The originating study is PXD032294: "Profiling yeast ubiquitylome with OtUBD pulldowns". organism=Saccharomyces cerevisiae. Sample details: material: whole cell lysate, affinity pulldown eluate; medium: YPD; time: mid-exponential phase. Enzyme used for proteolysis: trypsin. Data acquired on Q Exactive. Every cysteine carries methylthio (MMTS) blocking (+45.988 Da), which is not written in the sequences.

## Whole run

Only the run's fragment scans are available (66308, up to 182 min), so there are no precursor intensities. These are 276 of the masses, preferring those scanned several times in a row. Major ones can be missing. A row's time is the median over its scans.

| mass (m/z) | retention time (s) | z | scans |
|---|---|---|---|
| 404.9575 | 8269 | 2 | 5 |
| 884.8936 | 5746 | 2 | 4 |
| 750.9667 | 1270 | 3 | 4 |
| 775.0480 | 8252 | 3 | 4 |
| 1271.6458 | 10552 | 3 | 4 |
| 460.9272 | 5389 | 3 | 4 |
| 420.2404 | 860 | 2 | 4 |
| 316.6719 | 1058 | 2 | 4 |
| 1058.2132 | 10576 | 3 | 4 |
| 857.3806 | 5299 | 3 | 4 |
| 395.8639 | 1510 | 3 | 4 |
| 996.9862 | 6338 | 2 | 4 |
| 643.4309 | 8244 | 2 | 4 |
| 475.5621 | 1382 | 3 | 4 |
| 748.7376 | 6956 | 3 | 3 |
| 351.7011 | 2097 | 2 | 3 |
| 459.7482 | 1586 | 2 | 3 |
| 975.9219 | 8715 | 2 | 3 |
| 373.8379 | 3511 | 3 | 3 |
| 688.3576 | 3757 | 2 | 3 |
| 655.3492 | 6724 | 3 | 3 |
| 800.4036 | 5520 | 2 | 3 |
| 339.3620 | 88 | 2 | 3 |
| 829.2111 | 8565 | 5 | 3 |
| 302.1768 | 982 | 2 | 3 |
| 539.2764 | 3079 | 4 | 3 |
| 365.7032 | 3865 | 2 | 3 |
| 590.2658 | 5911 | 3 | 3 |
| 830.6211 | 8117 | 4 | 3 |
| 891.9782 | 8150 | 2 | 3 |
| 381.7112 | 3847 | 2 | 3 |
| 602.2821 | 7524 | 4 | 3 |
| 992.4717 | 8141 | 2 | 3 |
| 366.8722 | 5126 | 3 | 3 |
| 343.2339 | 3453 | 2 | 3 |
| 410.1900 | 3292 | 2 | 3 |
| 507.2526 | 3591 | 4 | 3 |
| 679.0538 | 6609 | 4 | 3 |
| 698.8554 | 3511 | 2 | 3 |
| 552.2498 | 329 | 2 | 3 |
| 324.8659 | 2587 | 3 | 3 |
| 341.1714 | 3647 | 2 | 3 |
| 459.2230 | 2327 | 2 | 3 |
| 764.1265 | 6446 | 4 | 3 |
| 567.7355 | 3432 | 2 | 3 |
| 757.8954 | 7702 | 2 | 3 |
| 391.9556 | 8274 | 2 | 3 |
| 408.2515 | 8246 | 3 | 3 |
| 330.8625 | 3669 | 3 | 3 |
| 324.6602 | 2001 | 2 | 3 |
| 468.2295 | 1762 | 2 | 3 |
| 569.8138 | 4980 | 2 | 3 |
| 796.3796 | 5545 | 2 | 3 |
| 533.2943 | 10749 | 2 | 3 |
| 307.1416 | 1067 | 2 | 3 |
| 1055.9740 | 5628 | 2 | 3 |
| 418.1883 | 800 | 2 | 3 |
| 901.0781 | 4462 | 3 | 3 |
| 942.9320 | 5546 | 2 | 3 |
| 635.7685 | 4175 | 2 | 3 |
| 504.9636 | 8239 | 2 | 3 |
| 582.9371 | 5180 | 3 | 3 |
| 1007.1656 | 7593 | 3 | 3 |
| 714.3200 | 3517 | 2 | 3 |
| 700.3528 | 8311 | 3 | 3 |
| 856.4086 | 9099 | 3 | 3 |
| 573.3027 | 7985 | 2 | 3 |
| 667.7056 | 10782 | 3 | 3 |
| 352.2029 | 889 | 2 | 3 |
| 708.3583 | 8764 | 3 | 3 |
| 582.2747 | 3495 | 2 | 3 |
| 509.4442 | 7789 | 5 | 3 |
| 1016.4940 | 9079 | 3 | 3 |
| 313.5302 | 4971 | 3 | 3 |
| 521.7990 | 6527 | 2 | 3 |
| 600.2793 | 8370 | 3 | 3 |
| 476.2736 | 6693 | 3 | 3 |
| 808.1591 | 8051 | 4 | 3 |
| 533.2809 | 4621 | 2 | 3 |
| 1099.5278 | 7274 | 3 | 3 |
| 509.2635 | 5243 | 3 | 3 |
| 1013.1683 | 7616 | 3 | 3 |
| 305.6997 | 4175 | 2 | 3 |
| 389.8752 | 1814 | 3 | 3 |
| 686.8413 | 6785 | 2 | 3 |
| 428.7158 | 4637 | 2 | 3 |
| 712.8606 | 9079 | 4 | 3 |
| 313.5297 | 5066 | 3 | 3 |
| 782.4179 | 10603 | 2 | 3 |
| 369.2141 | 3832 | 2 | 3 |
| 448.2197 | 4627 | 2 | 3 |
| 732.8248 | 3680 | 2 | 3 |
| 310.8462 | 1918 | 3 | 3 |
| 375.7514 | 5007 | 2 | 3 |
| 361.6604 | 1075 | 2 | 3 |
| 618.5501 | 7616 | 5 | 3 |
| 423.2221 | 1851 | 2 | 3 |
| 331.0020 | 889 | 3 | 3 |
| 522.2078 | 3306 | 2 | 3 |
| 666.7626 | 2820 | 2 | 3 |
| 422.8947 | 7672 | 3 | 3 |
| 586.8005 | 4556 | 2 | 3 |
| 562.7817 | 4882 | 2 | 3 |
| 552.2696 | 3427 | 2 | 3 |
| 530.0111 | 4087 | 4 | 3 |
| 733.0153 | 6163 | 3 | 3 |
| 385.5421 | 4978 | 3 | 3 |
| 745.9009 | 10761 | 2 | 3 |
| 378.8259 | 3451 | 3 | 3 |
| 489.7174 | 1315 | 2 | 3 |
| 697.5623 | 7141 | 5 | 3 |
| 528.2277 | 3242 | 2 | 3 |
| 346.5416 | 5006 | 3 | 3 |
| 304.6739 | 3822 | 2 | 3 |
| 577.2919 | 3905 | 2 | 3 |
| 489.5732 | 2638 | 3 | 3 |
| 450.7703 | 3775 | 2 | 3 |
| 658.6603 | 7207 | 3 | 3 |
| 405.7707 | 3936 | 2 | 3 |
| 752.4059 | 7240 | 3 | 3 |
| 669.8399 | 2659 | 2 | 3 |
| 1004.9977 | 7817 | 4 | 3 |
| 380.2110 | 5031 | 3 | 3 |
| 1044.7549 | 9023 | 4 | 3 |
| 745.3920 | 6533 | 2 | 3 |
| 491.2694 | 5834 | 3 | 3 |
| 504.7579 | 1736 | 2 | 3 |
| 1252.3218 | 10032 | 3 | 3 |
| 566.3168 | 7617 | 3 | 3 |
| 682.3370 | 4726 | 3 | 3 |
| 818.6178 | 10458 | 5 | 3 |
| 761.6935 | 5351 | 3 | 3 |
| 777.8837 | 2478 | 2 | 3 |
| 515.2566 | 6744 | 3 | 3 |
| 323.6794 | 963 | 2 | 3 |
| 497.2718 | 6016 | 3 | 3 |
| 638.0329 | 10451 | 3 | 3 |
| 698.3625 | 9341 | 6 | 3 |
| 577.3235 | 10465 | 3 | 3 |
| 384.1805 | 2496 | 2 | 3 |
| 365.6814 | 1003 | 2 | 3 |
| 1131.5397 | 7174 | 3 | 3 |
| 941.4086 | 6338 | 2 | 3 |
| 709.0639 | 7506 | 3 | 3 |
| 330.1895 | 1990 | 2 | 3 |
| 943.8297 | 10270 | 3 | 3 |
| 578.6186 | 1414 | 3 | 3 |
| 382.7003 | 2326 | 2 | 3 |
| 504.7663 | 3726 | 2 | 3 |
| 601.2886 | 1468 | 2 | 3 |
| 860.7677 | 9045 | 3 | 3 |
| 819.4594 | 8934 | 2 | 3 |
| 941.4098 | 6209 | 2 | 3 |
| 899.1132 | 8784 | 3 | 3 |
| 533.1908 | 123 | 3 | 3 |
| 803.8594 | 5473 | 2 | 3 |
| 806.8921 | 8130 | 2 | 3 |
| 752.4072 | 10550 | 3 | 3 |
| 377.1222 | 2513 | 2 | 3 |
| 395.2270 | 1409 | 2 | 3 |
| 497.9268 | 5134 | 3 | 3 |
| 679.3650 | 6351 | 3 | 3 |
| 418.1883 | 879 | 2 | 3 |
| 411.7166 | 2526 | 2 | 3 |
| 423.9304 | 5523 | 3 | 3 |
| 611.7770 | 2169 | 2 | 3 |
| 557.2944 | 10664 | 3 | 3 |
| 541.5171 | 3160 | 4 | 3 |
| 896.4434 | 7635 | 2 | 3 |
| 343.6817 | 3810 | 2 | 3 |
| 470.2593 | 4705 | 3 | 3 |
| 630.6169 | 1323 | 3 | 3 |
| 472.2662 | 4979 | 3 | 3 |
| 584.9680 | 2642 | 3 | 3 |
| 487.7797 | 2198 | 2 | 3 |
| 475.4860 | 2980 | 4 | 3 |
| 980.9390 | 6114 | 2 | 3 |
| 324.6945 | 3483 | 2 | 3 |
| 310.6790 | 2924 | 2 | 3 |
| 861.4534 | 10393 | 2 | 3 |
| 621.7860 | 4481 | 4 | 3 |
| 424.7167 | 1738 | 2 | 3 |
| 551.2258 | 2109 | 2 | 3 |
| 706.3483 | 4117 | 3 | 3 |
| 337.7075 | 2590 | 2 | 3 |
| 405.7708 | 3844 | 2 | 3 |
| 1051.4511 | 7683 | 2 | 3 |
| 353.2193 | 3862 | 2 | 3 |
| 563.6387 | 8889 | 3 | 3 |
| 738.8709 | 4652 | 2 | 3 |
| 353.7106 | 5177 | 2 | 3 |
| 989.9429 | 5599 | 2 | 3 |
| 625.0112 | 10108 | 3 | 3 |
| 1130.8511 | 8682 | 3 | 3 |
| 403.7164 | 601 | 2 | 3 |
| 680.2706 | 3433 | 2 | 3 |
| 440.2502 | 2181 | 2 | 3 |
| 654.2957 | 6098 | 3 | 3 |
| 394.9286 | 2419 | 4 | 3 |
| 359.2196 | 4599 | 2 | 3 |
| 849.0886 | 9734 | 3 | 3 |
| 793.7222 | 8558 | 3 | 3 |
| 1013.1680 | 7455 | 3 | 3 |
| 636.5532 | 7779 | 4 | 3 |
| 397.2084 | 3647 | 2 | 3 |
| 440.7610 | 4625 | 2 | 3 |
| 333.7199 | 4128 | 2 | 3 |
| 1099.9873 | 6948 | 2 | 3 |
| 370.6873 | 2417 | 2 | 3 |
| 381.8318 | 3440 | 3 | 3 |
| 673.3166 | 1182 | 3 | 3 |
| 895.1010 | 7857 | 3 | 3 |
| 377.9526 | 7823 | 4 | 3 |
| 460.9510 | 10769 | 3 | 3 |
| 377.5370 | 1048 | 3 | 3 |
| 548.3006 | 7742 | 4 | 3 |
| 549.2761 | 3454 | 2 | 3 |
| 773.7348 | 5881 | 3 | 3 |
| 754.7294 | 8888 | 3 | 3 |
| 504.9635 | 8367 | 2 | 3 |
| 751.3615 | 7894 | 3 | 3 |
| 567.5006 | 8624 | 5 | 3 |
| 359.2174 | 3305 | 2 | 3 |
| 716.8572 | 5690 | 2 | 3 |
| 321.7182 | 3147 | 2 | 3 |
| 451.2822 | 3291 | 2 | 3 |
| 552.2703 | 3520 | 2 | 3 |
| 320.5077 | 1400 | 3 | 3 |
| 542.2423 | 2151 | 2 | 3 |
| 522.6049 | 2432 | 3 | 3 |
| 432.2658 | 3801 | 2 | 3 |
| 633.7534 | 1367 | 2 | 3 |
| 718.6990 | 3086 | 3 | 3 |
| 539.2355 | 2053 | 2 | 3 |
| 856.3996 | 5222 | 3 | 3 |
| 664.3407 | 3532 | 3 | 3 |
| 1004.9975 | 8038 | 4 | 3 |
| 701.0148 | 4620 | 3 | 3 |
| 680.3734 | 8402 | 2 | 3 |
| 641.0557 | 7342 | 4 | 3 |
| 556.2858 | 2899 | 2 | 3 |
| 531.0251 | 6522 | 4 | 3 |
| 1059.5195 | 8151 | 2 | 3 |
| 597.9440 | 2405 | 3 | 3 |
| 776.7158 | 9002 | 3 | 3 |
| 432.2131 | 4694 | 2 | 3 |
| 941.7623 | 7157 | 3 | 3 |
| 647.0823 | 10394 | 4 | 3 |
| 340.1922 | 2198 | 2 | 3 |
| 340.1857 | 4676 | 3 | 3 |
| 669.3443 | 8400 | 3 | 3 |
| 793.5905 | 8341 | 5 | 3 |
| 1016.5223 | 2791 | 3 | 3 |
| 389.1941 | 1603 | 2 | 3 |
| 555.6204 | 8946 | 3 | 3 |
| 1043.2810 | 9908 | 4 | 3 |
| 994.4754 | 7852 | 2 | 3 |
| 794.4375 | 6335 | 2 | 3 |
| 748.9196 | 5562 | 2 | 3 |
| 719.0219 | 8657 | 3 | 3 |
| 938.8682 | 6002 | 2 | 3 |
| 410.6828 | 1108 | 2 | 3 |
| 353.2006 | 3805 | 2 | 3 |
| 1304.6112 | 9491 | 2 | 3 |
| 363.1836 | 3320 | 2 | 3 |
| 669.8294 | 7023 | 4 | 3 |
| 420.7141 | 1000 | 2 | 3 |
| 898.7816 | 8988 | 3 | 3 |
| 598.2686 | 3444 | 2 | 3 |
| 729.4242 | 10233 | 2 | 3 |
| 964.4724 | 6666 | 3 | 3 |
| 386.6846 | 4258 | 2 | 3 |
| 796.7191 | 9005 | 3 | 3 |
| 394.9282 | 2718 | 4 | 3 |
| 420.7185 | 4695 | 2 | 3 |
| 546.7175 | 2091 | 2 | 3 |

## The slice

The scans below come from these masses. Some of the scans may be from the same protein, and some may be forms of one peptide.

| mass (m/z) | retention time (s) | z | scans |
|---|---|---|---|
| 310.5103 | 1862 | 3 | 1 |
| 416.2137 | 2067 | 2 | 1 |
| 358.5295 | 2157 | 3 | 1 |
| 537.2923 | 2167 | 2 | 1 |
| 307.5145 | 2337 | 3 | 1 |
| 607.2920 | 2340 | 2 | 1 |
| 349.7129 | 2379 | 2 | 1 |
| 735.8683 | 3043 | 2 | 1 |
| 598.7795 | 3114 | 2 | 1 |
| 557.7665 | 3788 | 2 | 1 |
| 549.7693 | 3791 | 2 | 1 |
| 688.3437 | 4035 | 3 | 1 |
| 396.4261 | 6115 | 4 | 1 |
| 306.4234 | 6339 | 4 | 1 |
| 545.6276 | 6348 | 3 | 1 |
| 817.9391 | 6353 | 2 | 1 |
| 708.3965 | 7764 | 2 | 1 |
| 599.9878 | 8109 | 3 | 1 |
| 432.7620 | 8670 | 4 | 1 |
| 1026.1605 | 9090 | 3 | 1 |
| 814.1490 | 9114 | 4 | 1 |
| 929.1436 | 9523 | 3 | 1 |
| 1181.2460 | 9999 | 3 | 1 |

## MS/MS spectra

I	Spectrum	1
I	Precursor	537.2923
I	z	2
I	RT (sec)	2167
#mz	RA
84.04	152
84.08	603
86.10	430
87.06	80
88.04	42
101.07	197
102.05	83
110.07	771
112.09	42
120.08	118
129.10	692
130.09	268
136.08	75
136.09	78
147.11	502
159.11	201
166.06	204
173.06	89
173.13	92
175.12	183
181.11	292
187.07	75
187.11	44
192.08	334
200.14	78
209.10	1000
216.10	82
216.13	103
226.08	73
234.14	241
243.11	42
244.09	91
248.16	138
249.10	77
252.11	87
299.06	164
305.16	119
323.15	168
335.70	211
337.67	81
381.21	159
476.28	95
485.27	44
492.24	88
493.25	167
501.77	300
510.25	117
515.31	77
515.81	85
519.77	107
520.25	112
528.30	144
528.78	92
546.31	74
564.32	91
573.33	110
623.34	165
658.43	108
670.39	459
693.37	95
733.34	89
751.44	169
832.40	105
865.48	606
Match: AHNKLEFSK (almost certain)
Fragment ions: 147.11 = y1, 234.14 = y2, 381.21 = y3, 510.25 = y4, 623.34 = y5, 751.44 = y6, 865.48 = y7, 501.77 = y8^2+, 209.10 = b2, 323.15 = b3, 564.32 = b5, 693.37 = b6, 129.10 = y1-18, 130.09 = y1-17, 216.13 = y2-18, 492.24 = y4-18, 493.25 = y8-17^2+, 546.31 = b5-18, 181.11 = a2, 528.78 = parent-17^2+, 252.11 = int HN, 485.27 = int NKLE, 84.04 = imm(E-18), 84.08 = imm(K-17), 86.10 = imm(L/I), 87.06 = imm(N), 102.05 = imm(E), 110.07 = imm(H), 120.08 = imm(F)

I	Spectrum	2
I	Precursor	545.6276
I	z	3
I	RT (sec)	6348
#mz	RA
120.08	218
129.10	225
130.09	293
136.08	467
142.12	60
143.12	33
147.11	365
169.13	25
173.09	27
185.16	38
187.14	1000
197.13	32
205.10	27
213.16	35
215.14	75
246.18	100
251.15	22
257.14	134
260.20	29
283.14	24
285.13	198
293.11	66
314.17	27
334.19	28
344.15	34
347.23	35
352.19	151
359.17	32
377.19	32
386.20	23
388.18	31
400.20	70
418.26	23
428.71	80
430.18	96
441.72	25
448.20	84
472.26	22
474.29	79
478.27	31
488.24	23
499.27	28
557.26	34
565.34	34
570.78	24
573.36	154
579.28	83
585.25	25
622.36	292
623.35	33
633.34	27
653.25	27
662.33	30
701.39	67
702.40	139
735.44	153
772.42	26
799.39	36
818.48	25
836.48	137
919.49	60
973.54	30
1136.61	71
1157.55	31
Match: TIHFYHTLGFATVK (almost certain)
Fragment ions: 147.11 = y1, 246.18 = y2, 347.23 = y3, 418.26 = y4, 565.34 = y5, 622.36 = y6, 735.44 = y7, 836.48 = y8, 973.54 = y9, 1136.61 = y10, 215.14 = b2, 352.19 = b3, 499.27 = b4, 662.33 = b5, 799.39 = b6, 400.20 = b6^2+, 129.10 = y1-18, 130.09 = y1-17, 818.48 = y8-18, 478.27 = y9-18^2+, 633.34 = y11-18^2+, 197.13 = b2-18, 334.19 = b3-18, 441.72 = b7-18^2+, 187.14 = a2, 173.09 = int AT, 205.10 = int GF, 251.15 = int IH, 257.14 = int HF-28, 285.13 = int HF, 448.20 = int HFY, 120.08 = imm(F), 136.08 = imm(Y)

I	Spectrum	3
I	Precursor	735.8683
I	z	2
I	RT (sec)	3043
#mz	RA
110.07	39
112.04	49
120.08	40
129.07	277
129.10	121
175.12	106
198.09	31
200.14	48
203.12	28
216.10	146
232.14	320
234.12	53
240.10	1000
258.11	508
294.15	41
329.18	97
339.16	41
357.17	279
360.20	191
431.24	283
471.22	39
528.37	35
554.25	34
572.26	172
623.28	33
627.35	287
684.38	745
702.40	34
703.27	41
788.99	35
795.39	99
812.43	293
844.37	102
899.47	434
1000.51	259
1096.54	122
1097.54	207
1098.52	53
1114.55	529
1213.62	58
Match: (ac)-SQVNTSQGPVAQGR (almost certain)
Fragment ions: 175.12 = y1, 232.14 = y2, 360.20 = y3, 431.24 = y4, 627.35 = y6, 684.38 = y7, 812.43 = y8, 899.47 = y9, 1000.51 = y10, 1114.55 = y11, 1213.62 = y12, 258.11 = b2, 357.17 = b3, 471.22 = b4, 572.26 = b5, 844.37 = b8, 1096.54 = y11-18, 1097.54 = y11-17, 240.10 = b2-18, 339.16 = b3-18, 554.25 = b5-18, 329.18 = a3, 198.09 = int NT-18, 216.10 = int NT

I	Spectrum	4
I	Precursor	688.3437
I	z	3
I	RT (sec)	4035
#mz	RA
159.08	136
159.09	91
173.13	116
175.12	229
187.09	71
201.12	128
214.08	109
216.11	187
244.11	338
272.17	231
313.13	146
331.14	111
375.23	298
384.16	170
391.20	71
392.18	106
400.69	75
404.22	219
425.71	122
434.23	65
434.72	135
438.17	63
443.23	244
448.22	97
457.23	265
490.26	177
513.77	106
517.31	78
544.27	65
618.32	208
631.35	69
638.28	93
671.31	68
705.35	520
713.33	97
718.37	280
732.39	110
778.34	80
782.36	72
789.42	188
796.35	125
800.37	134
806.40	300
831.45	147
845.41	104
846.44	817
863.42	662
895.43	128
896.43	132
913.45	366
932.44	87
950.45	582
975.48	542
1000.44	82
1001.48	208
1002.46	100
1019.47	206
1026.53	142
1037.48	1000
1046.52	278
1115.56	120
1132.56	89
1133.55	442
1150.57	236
Match: FKHGENSLLSSGTSQDSLR (almost certain)
Fragment ions: 175.12 = y1, 375.23 = y3, 490.26 = y4, 618.32 = y5, 705.35 = y6, 806.40 = y7, 863.42 = y8, 950.45 = y9, 1037.48 = y10, 1150.57 = y11, 713.33 = b6, 800.37 = b7, 400.69 = b7^2+, 913.45 = b8, 457.23 = b8^2+, 1026.53 = b9, 513.77 = b9^2+, 845.41 = y8-18, 932.44 = y9-18, 1019.47 = y10-18, 1132.56 = y11-18, 782.36 = b7-18, 392.18 = b7-17^2+, 448.22 = b8-18^2+, 159.08 = int GT, 173.13 = int SL-28, 201.12 = int SL, 438.17 = int HGEN

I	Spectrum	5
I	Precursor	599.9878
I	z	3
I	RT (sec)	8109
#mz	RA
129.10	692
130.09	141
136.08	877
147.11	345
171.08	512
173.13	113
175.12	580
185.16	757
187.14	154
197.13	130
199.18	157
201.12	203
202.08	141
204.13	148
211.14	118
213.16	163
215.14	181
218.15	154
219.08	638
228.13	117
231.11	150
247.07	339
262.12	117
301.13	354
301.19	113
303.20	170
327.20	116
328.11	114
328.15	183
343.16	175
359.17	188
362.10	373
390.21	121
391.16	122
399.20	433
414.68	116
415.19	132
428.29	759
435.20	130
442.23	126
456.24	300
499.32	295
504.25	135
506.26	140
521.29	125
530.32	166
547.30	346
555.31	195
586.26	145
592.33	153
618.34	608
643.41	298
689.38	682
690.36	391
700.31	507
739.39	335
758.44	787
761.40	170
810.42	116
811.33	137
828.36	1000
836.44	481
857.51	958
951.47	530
Match: YHN(deam)GLNQIVDLNIVGK (highly likely)
Fragment ions: 147.11 = y1, 204.13 = y2, 303.20 = y3, 530.32 = y5, 643.41 = y6, 758.44 = y7, 857.51 = y8, 301.13 = b2, 586.26 = b5, 700.31 = b6, 828.36 = b7, 414.68 = b7^2+, 129.10 = y1-18, 130.09 = y1-17, 811.33 = b7-17, 327.20 = int NIV, 343.16 = int DLN, 442.23 = int VDLN, 456.24 = int QIVD, 136.08 = imm(Y)

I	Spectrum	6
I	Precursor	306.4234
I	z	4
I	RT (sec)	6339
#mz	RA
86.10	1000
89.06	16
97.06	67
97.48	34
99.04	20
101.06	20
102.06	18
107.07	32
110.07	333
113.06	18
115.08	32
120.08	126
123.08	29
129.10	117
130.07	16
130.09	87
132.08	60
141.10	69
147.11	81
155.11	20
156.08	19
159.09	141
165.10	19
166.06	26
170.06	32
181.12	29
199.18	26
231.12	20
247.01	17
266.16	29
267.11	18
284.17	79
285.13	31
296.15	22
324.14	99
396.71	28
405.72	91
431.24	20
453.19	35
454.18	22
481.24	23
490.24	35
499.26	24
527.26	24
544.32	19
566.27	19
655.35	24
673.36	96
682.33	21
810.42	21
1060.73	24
Match: ILWHELFHK (almost certain)
Fragment ions: 147.11 = y1, 284.17 = y2, 431.24 = y3, 544.32 = y4, 673.36 = y5, 810.42 = y6, 405.72 = y6^2+, 129.10 = y1-18, 130.09 = y1-17, 266.16 = y2-18, 655.35 = y5-18, 396.71 = y6-18^2+, 490.24 = y7-17^2+, 199.18 = a2, 267.11 = int HE, 285.13 = int FH, 296.15 = int WH-28, 324.14 = int WH, 453.19 = int WHE, 527.26 = int HELF, 566.27 = int LWHE, 86.10 = imm(L/I), 102.06 = imm(E), 110.07 = imm(H), 120.08 = imm(F), 159.09 = imm(W)

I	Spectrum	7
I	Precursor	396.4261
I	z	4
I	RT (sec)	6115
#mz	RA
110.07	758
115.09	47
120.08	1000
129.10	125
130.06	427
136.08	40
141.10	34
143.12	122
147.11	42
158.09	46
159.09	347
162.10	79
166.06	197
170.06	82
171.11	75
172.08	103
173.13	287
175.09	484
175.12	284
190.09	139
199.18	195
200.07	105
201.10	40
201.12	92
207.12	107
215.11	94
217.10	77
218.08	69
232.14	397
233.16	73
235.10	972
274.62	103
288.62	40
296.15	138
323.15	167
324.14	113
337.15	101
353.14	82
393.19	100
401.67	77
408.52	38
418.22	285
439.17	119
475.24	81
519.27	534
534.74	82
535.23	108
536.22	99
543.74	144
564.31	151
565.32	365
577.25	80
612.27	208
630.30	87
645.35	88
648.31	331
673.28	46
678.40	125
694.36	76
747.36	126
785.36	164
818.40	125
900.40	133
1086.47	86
Match: DFPHWDHETWGR (almost certain)
Fragment ions: 175.12 = y1, 232.14 = y2, 418.22 = y3, 519.27 = y4, 648.31 = y5, 785.36 = y6, 393.19 = y6^2+, 900.40 = y7, 1086.47 = y8, 543.74 = y8^2+, 612.27 = y9^2+, 408.52 = y9^3+, 158.09 = y1-17, 215.11 = y2-17, 201.10 = y3-17^2+, 630.30 = y5-18, 534.74 = y8-18^2+, 535.23 = y8-17^2+, 235.10 = a2, 296.15 = int HW-28, 324.14 = int HW, 439.17 = int HWD, 536.22 = int PHWD, 673.28 = int PHWDH, 110.07 = imm(H), 120.08 = imm(F), 159.09 = imm(W)

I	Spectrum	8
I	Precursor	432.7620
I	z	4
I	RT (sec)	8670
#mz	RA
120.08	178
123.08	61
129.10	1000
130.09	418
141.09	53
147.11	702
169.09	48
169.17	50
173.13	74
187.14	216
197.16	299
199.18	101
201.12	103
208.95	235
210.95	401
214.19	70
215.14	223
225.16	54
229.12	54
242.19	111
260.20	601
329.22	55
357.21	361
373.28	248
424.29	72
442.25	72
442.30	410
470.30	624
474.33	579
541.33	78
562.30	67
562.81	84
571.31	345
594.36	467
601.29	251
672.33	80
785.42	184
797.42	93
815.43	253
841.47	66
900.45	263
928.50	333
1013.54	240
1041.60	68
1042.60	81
Match: KIDLASIREDITLLK (almost certain)
Fragment ions: 147.11 = y1, 260.20 = y2, 373.28 = y3, 187.14 = y3^2+, 474.33 = y4, 594.36 = y10^2+, 242.19 = b2, 357.21 = b3, 470.30 = b4, 541.33 = b5, 571.31 = b10^2+, 129.10 = y1-18, 130.09 = y1-17, 225.16 = b2-17, 562.30 = b10-18^2+, 214.19 = a2, 329.22 = a3, 442.30 = a4, 173.13 = int SI-28, 201.12 = int SI, 215.14 = int IT, 229.12 = int ID, 562.81 = b10-18^2+ iso1

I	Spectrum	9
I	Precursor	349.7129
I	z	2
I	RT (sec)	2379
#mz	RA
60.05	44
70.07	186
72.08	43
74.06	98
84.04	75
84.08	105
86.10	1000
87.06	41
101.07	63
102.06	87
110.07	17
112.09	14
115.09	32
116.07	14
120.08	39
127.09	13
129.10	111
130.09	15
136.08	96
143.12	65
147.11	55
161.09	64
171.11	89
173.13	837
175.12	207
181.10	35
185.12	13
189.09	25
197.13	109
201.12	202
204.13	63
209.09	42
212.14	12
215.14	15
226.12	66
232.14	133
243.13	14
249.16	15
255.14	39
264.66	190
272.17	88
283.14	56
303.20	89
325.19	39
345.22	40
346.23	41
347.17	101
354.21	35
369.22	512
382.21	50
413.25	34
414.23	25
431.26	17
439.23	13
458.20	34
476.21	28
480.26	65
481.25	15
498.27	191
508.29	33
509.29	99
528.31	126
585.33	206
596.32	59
Match: LGPQVGK (almost certain)
Fragment ions: 147.11 = y1, 204.13 = y2, 303.20 = y3, 431.26 = y4, 528.31 = y5, 264.66 = y5^2+, 585.33 = y6, 171.11 = b2, 129.10 = y1-18, 130.09 = y1-17, 413.25 = y4-18, 414.23 = y4-17, 143.12 = a2, 283.14 = int GPQ, 325.19 = int PQV, 382.21 = int GPQV, 70.07 = imm(P), 72.08 = imm(V), 84.04 = imm(Q-17), 84.08 = imm(K-17), 86.10 = imm(L/I), 101.07 = imm(Q)

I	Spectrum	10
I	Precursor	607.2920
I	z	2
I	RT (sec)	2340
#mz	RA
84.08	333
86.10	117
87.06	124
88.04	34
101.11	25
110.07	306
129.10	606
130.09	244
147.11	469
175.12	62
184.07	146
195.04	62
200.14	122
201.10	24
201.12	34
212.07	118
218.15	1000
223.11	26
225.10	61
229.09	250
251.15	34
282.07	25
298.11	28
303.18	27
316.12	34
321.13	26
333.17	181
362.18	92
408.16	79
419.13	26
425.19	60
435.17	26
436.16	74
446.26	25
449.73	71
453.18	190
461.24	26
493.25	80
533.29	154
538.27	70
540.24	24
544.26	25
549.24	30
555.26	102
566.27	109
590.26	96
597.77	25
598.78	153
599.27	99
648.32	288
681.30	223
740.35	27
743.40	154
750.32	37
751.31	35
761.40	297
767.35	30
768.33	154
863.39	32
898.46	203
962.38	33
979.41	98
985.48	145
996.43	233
Match: NNSHLDSIDAK (almost certain)
Fragment ions: 147.11 = y1, 218.15 = y2, 333.17 = y3, 446.26 = y4, 533.29 = y5, 648.32 = y6, 761.40 = y7, 898.46 = y8, 449.73 = y8^2+, 985.48 = y9, 493.25 = y9^2+, 229.09 = b2, 316.12 = b3, 453.18 = b4, 566.27 = b5, 996.43 = b9, 129.10 = y1-18, 130.09 = y1-17, 200.14 = y2-18, 201.12 = y2-17, 743.40 = y7-18, 212.07 = b2-17, 298.11 = b3-18, 435.17 = b4-18, 436.16 = b4-17, 549.24 = b5-17, 750.32 = b7-18, 863.39 = b8-18, 979.41 = b9-17, 87.06 = a1, 201.10 = a2, 425.19 = a4, 538.27 = a5, 598.78 = parent-17^2+, 225.10 = int SH, 251.15 = int HL, 84.08 = imm(K-17), 86.10 = imm(L/I), 88.04 = imm(D), 101.11 = imm(K), 110.07 = imm(H)

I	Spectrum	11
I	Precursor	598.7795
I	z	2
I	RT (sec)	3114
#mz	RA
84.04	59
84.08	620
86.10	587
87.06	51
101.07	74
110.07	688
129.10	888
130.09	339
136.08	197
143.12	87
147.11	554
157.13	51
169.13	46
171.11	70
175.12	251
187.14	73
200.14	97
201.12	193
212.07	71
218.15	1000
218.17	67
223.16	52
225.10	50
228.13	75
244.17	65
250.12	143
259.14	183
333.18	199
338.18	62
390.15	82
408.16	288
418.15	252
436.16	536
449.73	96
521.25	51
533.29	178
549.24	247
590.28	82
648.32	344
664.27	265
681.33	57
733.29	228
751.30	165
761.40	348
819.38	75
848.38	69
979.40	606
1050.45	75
Match: N(-nh3)NSHLDSIDAK (less likely); alternatively NN(-nh3)SHLDSIDAK (less likely)
Localization is not certain.
Fragment ions for the first candidate: 147.11 = y1, 218.15 = y2, 333.18 = y3, 533.29 = y5, 648.32 = y6, 761.40 = y7, 449.73 = y8^2+, 212.07 = b2, 436.16 = b4, 549.24 = b5, 664.27 = b6, 751.30 = b7, 979.40 = b9, 1050.45 = b10, 129.10 = y1-18, 130.09 = y1-17, 200.14 = y2-18, 201.12 = y2-17, 418.15 = b4-18, 733.29 = b7-18, 408.16 = a4, 521.25 = a5, 590.28 = parent-17^2+, 225.10 = int SH, 338.18 = int SHL, 84.08 = imm(K-17), 86.10 = imm(L/I), 87.06 = imm(N), 110.07 = imm(H)

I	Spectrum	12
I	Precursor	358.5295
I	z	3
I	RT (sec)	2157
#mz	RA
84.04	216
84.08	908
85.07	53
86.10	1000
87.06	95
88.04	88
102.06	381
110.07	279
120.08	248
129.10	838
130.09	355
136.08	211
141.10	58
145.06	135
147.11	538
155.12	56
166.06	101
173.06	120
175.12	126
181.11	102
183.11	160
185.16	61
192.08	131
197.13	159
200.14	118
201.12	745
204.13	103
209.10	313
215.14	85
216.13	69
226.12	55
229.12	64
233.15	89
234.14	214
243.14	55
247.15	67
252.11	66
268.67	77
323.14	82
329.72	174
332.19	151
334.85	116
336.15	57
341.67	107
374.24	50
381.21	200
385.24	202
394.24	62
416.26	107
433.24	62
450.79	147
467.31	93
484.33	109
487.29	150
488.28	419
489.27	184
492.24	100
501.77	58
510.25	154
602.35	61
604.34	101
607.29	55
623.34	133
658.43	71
Same neutral mass as scan 1, at another charge and at about the same time. Shared peaks include scan 1's b2, b3, y1, y2, y3, y4, y5 and y8^2+.
Match: AHNKLEFSK (almost certain)
Fragment ions: 147.11 = y1, 234.14 = y2, 381.21 = y3, 510.25 = y4, 623.34 = y5, 433.24 = y7^2+, 501.77 = y8^2+, 334.85 = y8^3+, 209.10 = b2, 323.14 = b3, 129.10 = y1-18, 130.09 = y1-17, 216.13 = y2-18, 492.24 = y4-18, 181.11 = a2, 84.04 = imm(E-18), 84.08 = imm(K-17), 86.10 = imm(L/I), 87.06 = imm(N), 102.06 = imm(E), 110.07 = imm(H), 120.08 = imm(F)

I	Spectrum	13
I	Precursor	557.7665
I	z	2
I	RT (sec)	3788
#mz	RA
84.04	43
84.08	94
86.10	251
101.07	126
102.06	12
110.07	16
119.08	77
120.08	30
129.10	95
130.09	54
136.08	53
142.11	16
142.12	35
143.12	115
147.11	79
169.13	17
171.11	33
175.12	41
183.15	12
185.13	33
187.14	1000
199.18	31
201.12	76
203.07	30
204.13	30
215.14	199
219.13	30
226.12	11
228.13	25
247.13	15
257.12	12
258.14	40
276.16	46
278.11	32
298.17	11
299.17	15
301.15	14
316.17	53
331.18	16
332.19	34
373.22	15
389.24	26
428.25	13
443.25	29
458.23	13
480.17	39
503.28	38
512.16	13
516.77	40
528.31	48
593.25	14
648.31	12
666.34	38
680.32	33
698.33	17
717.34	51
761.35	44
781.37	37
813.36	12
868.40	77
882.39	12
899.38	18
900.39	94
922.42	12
Match: TIRSM(ox)ESM(ox)K (more likely than not)
Fragment ions: 147.11 = y1, 900.39 = y7, 215.14 = b2, 129.10 = y1-18, 130.09 = y1-17, 882.39 = y7-18, 187.14 = a2, 84.04 = imm(E-18), 84.08 = imm(K-17), 86.10 = imm(L/I), 102.06 = imm(E)

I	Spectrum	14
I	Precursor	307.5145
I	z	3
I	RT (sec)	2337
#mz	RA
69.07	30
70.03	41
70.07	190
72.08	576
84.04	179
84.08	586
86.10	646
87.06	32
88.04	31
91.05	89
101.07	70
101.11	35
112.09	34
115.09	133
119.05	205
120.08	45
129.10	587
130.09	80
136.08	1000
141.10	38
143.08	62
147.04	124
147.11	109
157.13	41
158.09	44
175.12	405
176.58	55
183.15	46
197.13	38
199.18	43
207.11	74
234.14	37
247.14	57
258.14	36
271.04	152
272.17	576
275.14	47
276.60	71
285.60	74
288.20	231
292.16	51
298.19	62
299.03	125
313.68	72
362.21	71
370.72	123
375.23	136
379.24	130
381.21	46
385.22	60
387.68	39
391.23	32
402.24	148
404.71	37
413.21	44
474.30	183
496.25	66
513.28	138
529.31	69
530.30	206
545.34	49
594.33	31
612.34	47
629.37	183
Match: YKVQNIR (almost certain)
Fragment ions: 175.12 = y1, 288.20 = y2, 402.24 = y3, 530.30 = y4, 629.37 = y5, 379.24 = y6^2+, 292.16 = b2, 391.23 = b3, 158.09 = y1-17, 385.22 = y3-17, 513.28 = y4-17, 612.34 = y5-17, 370.72 = y6-17^2+, 275.14 = b2-17, 72.08 = imm(V), 84.04 = imm(Q-17), 84.08 = imm(K-17), 86.10 = imm(L/I), 87.06 = imm(N), 101.07 = imm(Q), 101.11 = imm(K), 112.09 = imm(R-17), 136.08 = imm(Y)

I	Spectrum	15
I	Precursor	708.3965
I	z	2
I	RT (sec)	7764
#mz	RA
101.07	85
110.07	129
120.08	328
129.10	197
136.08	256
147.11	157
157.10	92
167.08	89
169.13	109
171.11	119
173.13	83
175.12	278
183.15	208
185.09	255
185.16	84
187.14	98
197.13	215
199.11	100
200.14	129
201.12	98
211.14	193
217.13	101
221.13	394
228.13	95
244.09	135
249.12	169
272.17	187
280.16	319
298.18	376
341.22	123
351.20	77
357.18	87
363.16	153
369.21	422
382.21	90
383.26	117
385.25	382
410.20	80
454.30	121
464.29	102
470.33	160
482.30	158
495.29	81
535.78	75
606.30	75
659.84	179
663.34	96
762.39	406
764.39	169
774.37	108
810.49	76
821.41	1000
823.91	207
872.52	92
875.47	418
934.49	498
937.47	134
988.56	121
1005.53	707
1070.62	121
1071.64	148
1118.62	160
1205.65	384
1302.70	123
Match: IPSIALGTYDIPR (almost certain)
Fragment ions: 175.12 = y1, 272.17 = y2, 385.25 = y3, 663.34 = y5, 764.39 = y6, 821.41 = y7, 934.49 = y8, 1005.53 = y9, 1118.62 = y10, 1205.65 = y11, 1302.70 = y12, 211.14 = b2, 298.18 = b3, 482.30 = b5, 280.16 = b3-18, 464.29 = b5-18, 183.15 = a2, 157.10 = int PS-28, 167.08 = int PS-18, 171.11 = int LG, 173.13 = int SI-28, 185.09 = int PS, 201.12 = int SI, 369.21 = int PSIA, 136.08 = imm(Y)

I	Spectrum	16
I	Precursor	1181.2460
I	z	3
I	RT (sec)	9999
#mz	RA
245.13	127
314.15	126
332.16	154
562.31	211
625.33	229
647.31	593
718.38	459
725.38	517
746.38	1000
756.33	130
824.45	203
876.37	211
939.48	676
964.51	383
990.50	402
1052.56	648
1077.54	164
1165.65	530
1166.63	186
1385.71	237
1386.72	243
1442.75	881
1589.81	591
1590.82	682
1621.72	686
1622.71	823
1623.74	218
Match: FLDRDVPFSLNSDDPAYFGGYILDVYTQVSK (highly likely)
Fragment ions: 562.31 = y5, 725.38 = y6, 824.45 = y7, 939.48 = y8, 1052.56 = y9, 1165.65 = y10, 1385.71 = y12, 1442.75 = y13, 1589.81 = y14, 647.31 = b5, 746.38 = b6, 990.50 = b8, 1077.54 = b9, 1621.72 = b14, 718.38 = a6, 245.13 = int PF, 314.15 = int PFS-18, 332.16 = int PFS, 1386.72 = y12 iso1, 1590.82 = y14 iso1, 1622.71 = b14 iso1

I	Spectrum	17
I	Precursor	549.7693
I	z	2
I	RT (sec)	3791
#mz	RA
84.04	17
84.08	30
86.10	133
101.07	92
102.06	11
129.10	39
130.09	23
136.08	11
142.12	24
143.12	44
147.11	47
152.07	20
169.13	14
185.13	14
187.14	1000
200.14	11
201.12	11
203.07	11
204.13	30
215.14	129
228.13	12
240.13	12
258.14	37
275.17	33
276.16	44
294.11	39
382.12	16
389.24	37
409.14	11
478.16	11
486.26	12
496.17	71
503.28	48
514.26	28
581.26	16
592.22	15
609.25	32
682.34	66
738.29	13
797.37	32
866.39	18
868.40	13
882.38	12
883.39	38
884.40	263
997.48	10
Match: TIRSM(ox)ESMK (about even); alternatively TIRSMESM(ox)K (less likely)
Localization is not certain.
Fragment ions for the first candidate: 147.11 = y1, 884.40 = y7, 997.48 = y8, 215.14 = b2, 129.10 = y1-18, 130.09 = y1-17, 866.39 = y7-18, 187.14 = a2, 84.04 = imm(E-18), 84.08 = imm(K-17), 86.10 = imm(L/I), 102.06 = imm(E)

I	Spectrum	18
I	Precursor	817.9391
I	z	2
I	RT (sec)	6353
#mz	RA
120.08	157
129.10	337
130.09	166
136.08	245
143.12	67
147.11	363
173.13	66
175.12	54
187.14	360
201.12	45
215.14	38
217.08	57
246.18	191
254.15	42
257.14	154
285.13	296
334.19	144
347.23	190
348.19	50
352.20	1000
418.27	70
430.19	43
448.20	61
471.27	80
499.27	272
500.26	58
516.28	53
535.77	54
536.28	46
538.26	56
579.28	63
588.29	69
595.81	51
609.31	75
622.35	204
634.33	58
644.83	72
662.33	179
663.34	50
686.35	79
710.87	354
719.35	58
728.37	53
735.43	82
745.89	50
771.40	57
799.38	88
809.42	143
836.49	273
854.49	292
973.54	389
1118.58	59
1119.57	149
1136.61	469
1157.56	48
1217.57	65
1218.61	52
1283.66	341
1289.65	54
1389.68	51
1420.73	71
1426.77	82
Same neutral mass as scan 2, in a different charge state and at about the same time. Recurring here: scan 2's y2, y3, y4, y6, y7, y8, y9 and y10.
Match: TIHFYHTLGFATVK (almost certain)
Fragment ions: 147.11 = y1, 246.18 = y2, 347.23 = y3, 418.27 = y4, 622.35 = y6, 735.43 = y7, 836.49 = y8, 973.54 = y9, 1136.61 = y10, 1283.66 = y11, 1420.73 = y12, 710.87 = y12^2+, 215.14 = b2, 352.20 = b3, 499.27 = b4, 662.33 = b5, 799.38 = b6, 535.77 = b9^2+, 609.31 = b10^2+, 644.83 = b11^2+, 1389.68 = b12, 129.10 = y1-18, 130.09 = y1-17, 1118.58 = y10-18, 1119.57 = y10-17, 334.19 = b3-18, 686.35 = b12-18^2+, 187.14 = a2, 471.27 = a4, 634.33 = a5, 809.42 = parent-17^2+, 173.13 = int TV-28, 201.12 = int TV, 257.14 = int HF-28, 285.13 = int HF, 448.20 = int HFY, 120.08 = imm(F), 136.08 = imm(Y)

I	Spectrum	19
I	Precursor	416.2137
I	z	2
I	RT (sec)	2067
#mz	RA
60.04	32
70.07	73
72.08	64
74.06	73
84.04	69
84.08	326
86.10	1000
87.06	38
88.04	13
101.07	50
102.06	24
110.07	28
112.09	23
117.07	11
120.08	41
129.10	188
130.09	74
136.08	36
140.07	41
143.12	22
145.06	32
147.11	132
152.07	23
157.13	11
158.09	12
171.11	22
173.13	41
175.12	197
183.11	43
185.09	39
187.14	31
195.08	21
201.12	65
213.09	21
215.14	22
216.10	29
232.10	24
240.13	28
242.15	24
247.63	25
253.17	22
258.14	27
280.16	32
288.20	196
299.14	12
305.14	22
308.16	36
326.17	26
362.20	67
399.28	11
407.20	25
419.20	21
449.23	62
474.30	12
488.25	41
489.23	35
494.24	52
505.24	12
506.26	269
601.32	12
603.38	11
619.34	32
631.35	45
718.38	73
Match: (pyro)-QTLGSSQK (almost certain)
Fragment ions: 147.11 = y1, 362.20 = y3, 449.23 = y4, 506.26 = y5, 619.34 = y6, 213.09 = b2, 326.17 = b3, 129.10 = y1-18, 130.09 = y1-17, 258.14 = y2-17, 488.25 = y5-18, 489.23 = y5-17, 195.08 = b2-18, 308.16 = b3-18, 84.04 = a1, 185.09 = a2, 117.07 = int GS-28, 143.12 = int LG-28, 145.06 = int GS, 171.11 = int LG, 187.14 = int TL-28, 215.14 = int TL, 216.10 = int SQ, 60.04 = imm(S), 74.06 = imm(T), 84.08 = imm(K-17), 86.10 = imm(L/I), 101.07 = imm(Q)

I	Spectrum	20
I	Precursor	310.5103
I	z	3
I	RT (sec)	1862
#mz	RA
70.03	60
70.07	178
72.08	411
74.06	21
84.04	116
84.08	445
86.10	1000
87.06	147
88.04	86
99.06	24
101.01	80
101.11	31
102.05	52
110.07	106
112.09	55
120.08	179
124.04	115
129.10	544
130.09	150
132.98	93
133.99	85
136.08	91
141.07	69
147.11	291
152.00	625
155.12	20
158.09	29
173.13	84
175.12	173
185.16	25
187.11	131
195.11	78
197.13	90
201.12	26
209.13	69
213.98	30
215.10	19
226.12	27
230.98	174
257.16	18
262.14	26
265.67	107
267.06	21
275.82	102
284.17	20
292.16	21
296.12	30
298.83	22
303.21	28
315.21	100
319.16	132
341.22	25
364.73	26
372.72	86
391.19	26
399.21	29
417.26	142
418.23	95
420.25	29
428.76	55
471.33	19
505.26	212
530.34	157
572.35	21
Match: NADVLNKR (almost certain)
Fragment ions: 175.12 = y1, 303.21 = y2, 417.26 = y3, 209.13 = y3^2+, 530.34 = y4, 265.67 = y4^2+, 315.21 = y5^2+, 372.72 = y6^2+, 257.16 = y4-17^2+, 87.06 = a1, 158.09 = a2, 72.08 = imm(V), 84.08 = imm(K-17), 86.10 = imm(L/I), 88.04 = imm(D), 101.11 = imm(K), 112.09 = imm(R-17)

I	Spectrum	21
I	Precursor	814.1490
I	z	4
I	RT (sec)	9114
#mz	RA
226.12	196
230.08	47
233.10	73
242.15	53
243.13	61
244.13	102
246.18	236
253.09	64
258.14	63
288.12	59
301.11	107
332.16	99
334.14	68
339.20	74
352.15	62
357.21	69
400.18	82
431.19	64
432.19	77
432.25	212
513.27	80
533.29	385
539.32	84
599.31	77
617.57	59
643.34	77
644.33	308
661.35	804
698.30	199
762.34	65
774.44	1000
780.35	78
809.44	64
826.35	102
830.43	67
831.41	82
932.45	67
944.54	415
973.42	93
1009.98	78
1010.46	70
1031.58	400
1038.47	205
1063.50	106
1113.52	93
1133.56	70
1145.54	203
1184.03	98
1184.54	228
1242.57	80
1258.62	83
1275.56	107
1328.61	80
Match: AATLYCLSHGHKPYAIMN(deam)GFSGLIQTGEVK (more likely than not)
Fragment ions: 246.18 = y2, 432.25 = y4, 533.29 = y5, 661.35 = y6, 774.44 = y7, 944.54 = y9, 1031.58 = y10, 244.13 = b3, 357.21 = b4, 1328.61 = b12, 1009.98 = b18^2+, 1038.47 = b19^2+, 1184.03 = b22^2+, 258.14 = y5-18^2+, 643.34 = y6-18, 644.33 = y6-17, 226.12 = b3-18, 339.20 = b4-18, 242.15 = int IQ, 288.12 = int TGE, 332.16 = int PYA, 431.19 = int AIMN(deam), 1184.54 = b22^2+ iso1

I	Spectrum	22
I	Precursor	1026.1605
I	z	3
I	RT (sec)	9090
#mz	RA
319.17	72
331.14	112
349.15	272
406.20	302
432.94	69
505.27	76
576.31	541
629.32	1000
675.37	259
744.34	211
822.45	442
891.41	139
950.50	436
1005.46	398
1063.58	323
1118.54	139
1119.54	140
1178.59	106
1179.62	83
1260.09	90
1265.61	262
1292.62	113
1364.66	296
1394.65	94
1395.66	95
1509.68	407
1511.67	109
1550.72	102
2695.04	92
Match: NSFPLYSGRDENLGSFNDIQFVAVSSGR (highly likely)
Fragment ions: 319.17 = y3, 406.20 = y4, 505.27 = y5, 576.31 = y6, 675.37 = y7, 822.45 = y8, 950.50 = y9, 1063.58 = y10, 1364.66 = y25^2+, 349.15 = b3, 1550.72 = b14, 331.14 = b3-18, 1005.46 = b9-17, 1119.54 = b10-18

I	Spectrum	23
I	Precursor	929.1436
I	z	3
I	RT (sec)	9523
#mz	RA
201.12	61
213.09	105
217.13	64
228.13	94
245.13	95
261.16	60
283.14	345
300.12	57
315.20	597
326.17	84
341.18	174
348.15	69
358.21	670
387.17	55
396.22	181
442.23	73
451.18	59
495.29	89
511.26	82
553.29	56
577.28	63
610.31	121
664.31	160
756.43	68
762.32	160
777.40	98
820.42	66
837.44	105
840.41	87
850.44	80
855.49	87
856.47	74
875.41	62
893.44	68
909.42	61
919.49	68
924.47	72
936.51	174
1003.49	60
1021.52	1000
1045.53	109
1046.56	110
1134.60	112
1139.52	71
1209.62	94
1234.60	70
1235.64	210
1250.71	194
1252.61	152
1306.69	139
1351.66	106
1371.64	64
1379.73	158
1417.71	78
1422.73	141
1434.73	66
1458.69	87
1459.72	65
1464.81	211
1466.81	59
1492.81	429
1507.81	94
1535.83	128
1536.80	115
Match: EKEPDAGLSPDIVQATLPFLSSDDIK (highly likely)
Fragment ions: 577.28 = y5, 664.31 = y6, 777.40 = y7, 924.47 = y8, 1021.52 = y9, 511.26 = y9^2+, 1134.60 = y10, 1235.64 = y11, 1306.69 = y12, 1434.73 = y13, 840.41 = b8, 1139.52 = b11, 1252.61 = b12, 1351.66 = b13, 1417.71 = y13-17, 909.42 = b9-18, 1234.60 = b12-18, 300.12 = int SPD, 326.17 = int PDI, 358.21 = int LPF, 553.29 = int PDIVQ

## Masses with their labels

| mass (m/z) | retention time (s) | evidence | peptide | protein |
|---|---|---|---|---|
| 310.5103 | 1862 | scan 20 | NADVLNKR | SAM50 |
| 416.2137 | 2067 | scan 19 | (pyro)-QTLGSSQK | PFK1 |
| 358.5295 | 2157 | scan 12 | AHNKLEFSK | FRS2 |
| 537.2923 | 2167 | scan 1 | AHNKLEFSK | FRS2 |
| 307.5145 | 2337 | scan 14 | YKVQNIR | FRS2 |
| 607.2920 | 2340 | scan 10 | NNSHLDSIDAK | FRS2 |
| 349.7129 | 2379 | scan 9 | LGPQVGK | FRS2 |
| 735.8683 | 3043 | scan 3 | (ac)-SQVNTSQGPVAQGR | NTH1 |
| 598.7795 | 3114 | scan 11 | N(-nh3)NSHLDSIDAK (only a guess) | FRS2, if the peptide is right |
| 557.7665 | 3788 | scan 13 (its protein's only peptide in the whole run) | TIRSM(ox)ESM(ox)K (uncertain) | CTF13, if the peptide is right (rests on one peptide) |
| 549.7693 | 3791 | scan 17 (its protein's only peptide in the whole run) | TIRSM(ox)ESMK (only a guess) | CTF13, if the peptide is right (rests on one peptide) |
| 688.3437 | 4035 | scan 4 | FKHGENSLLSSGTSQDSLR | PFK1 |
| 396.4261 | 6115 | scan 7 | DFPHWDHETWGR | AAH1 |
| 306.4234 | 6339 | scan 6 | ILWHELFHK | SAF1 |
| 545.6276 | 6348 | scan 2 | TIHFYHTLGFATVK | PFK1 |
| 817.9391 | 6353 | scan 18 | TIHFYHTLGFATVK | PFK1 |
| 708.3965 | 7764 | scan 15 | IPSIALGTYDIPR | YJR096W |
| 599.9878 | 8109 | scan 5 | YHN(deam)GLNQIVDLNIVGK | SAF1 |
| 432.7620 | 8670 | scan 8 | KIDLASIREDITLLK | PFK1 |
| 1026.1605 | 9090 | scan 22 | NSFPLYSGRDENLGSFNDIQFVAVSSGR | SAF1 |
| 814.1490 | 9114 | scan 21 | AATLYCLSHGHKPYAIMN(deam)GFSGLIQTGEVK (uncertain) | PFK1, if the peptide is right |
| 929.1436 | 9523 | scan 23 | EKEPDAGLSPDIVQATLPFLSSDDIK | SAF1 |
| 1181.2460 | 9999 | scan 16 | FLDRDVPFSLNSDDPAYFGGYILDVYTQVSK | AAH1 |

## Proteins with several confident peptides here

- Scans 1, 9, 10, 12 and 14: 4 peptides of Phenylalanine--tRNA ligase alpha subunit (FRS2, P15625). These scans cover residues 42-50, 94-100, 147-157 and 471-477 of its 503 residues. Scan 11 may belong here too.
- Scans 2, 4, 8, 18 and 19: 4 peptides of ATP-dependent 6-phosphofructokinase subunit alpha (PFK1, P16861). These scans cover residues 26-39, 44-62, 197-204 and 793-807 of its 987 residues. Scan 21 may belong here too.
- Scans 5, 6, 22 and 23: 4 peptides of SCF-associated factor 1 (SAF1, P38352). These scans cover residues 8-33, 53-61, 346-373 and 490-505 of its 637 residues.
- Scans 7 and 16: 2 peptides of Adenine deaminase (AAH1, P53909). These scans cover residues 273-315 of its 347 residues.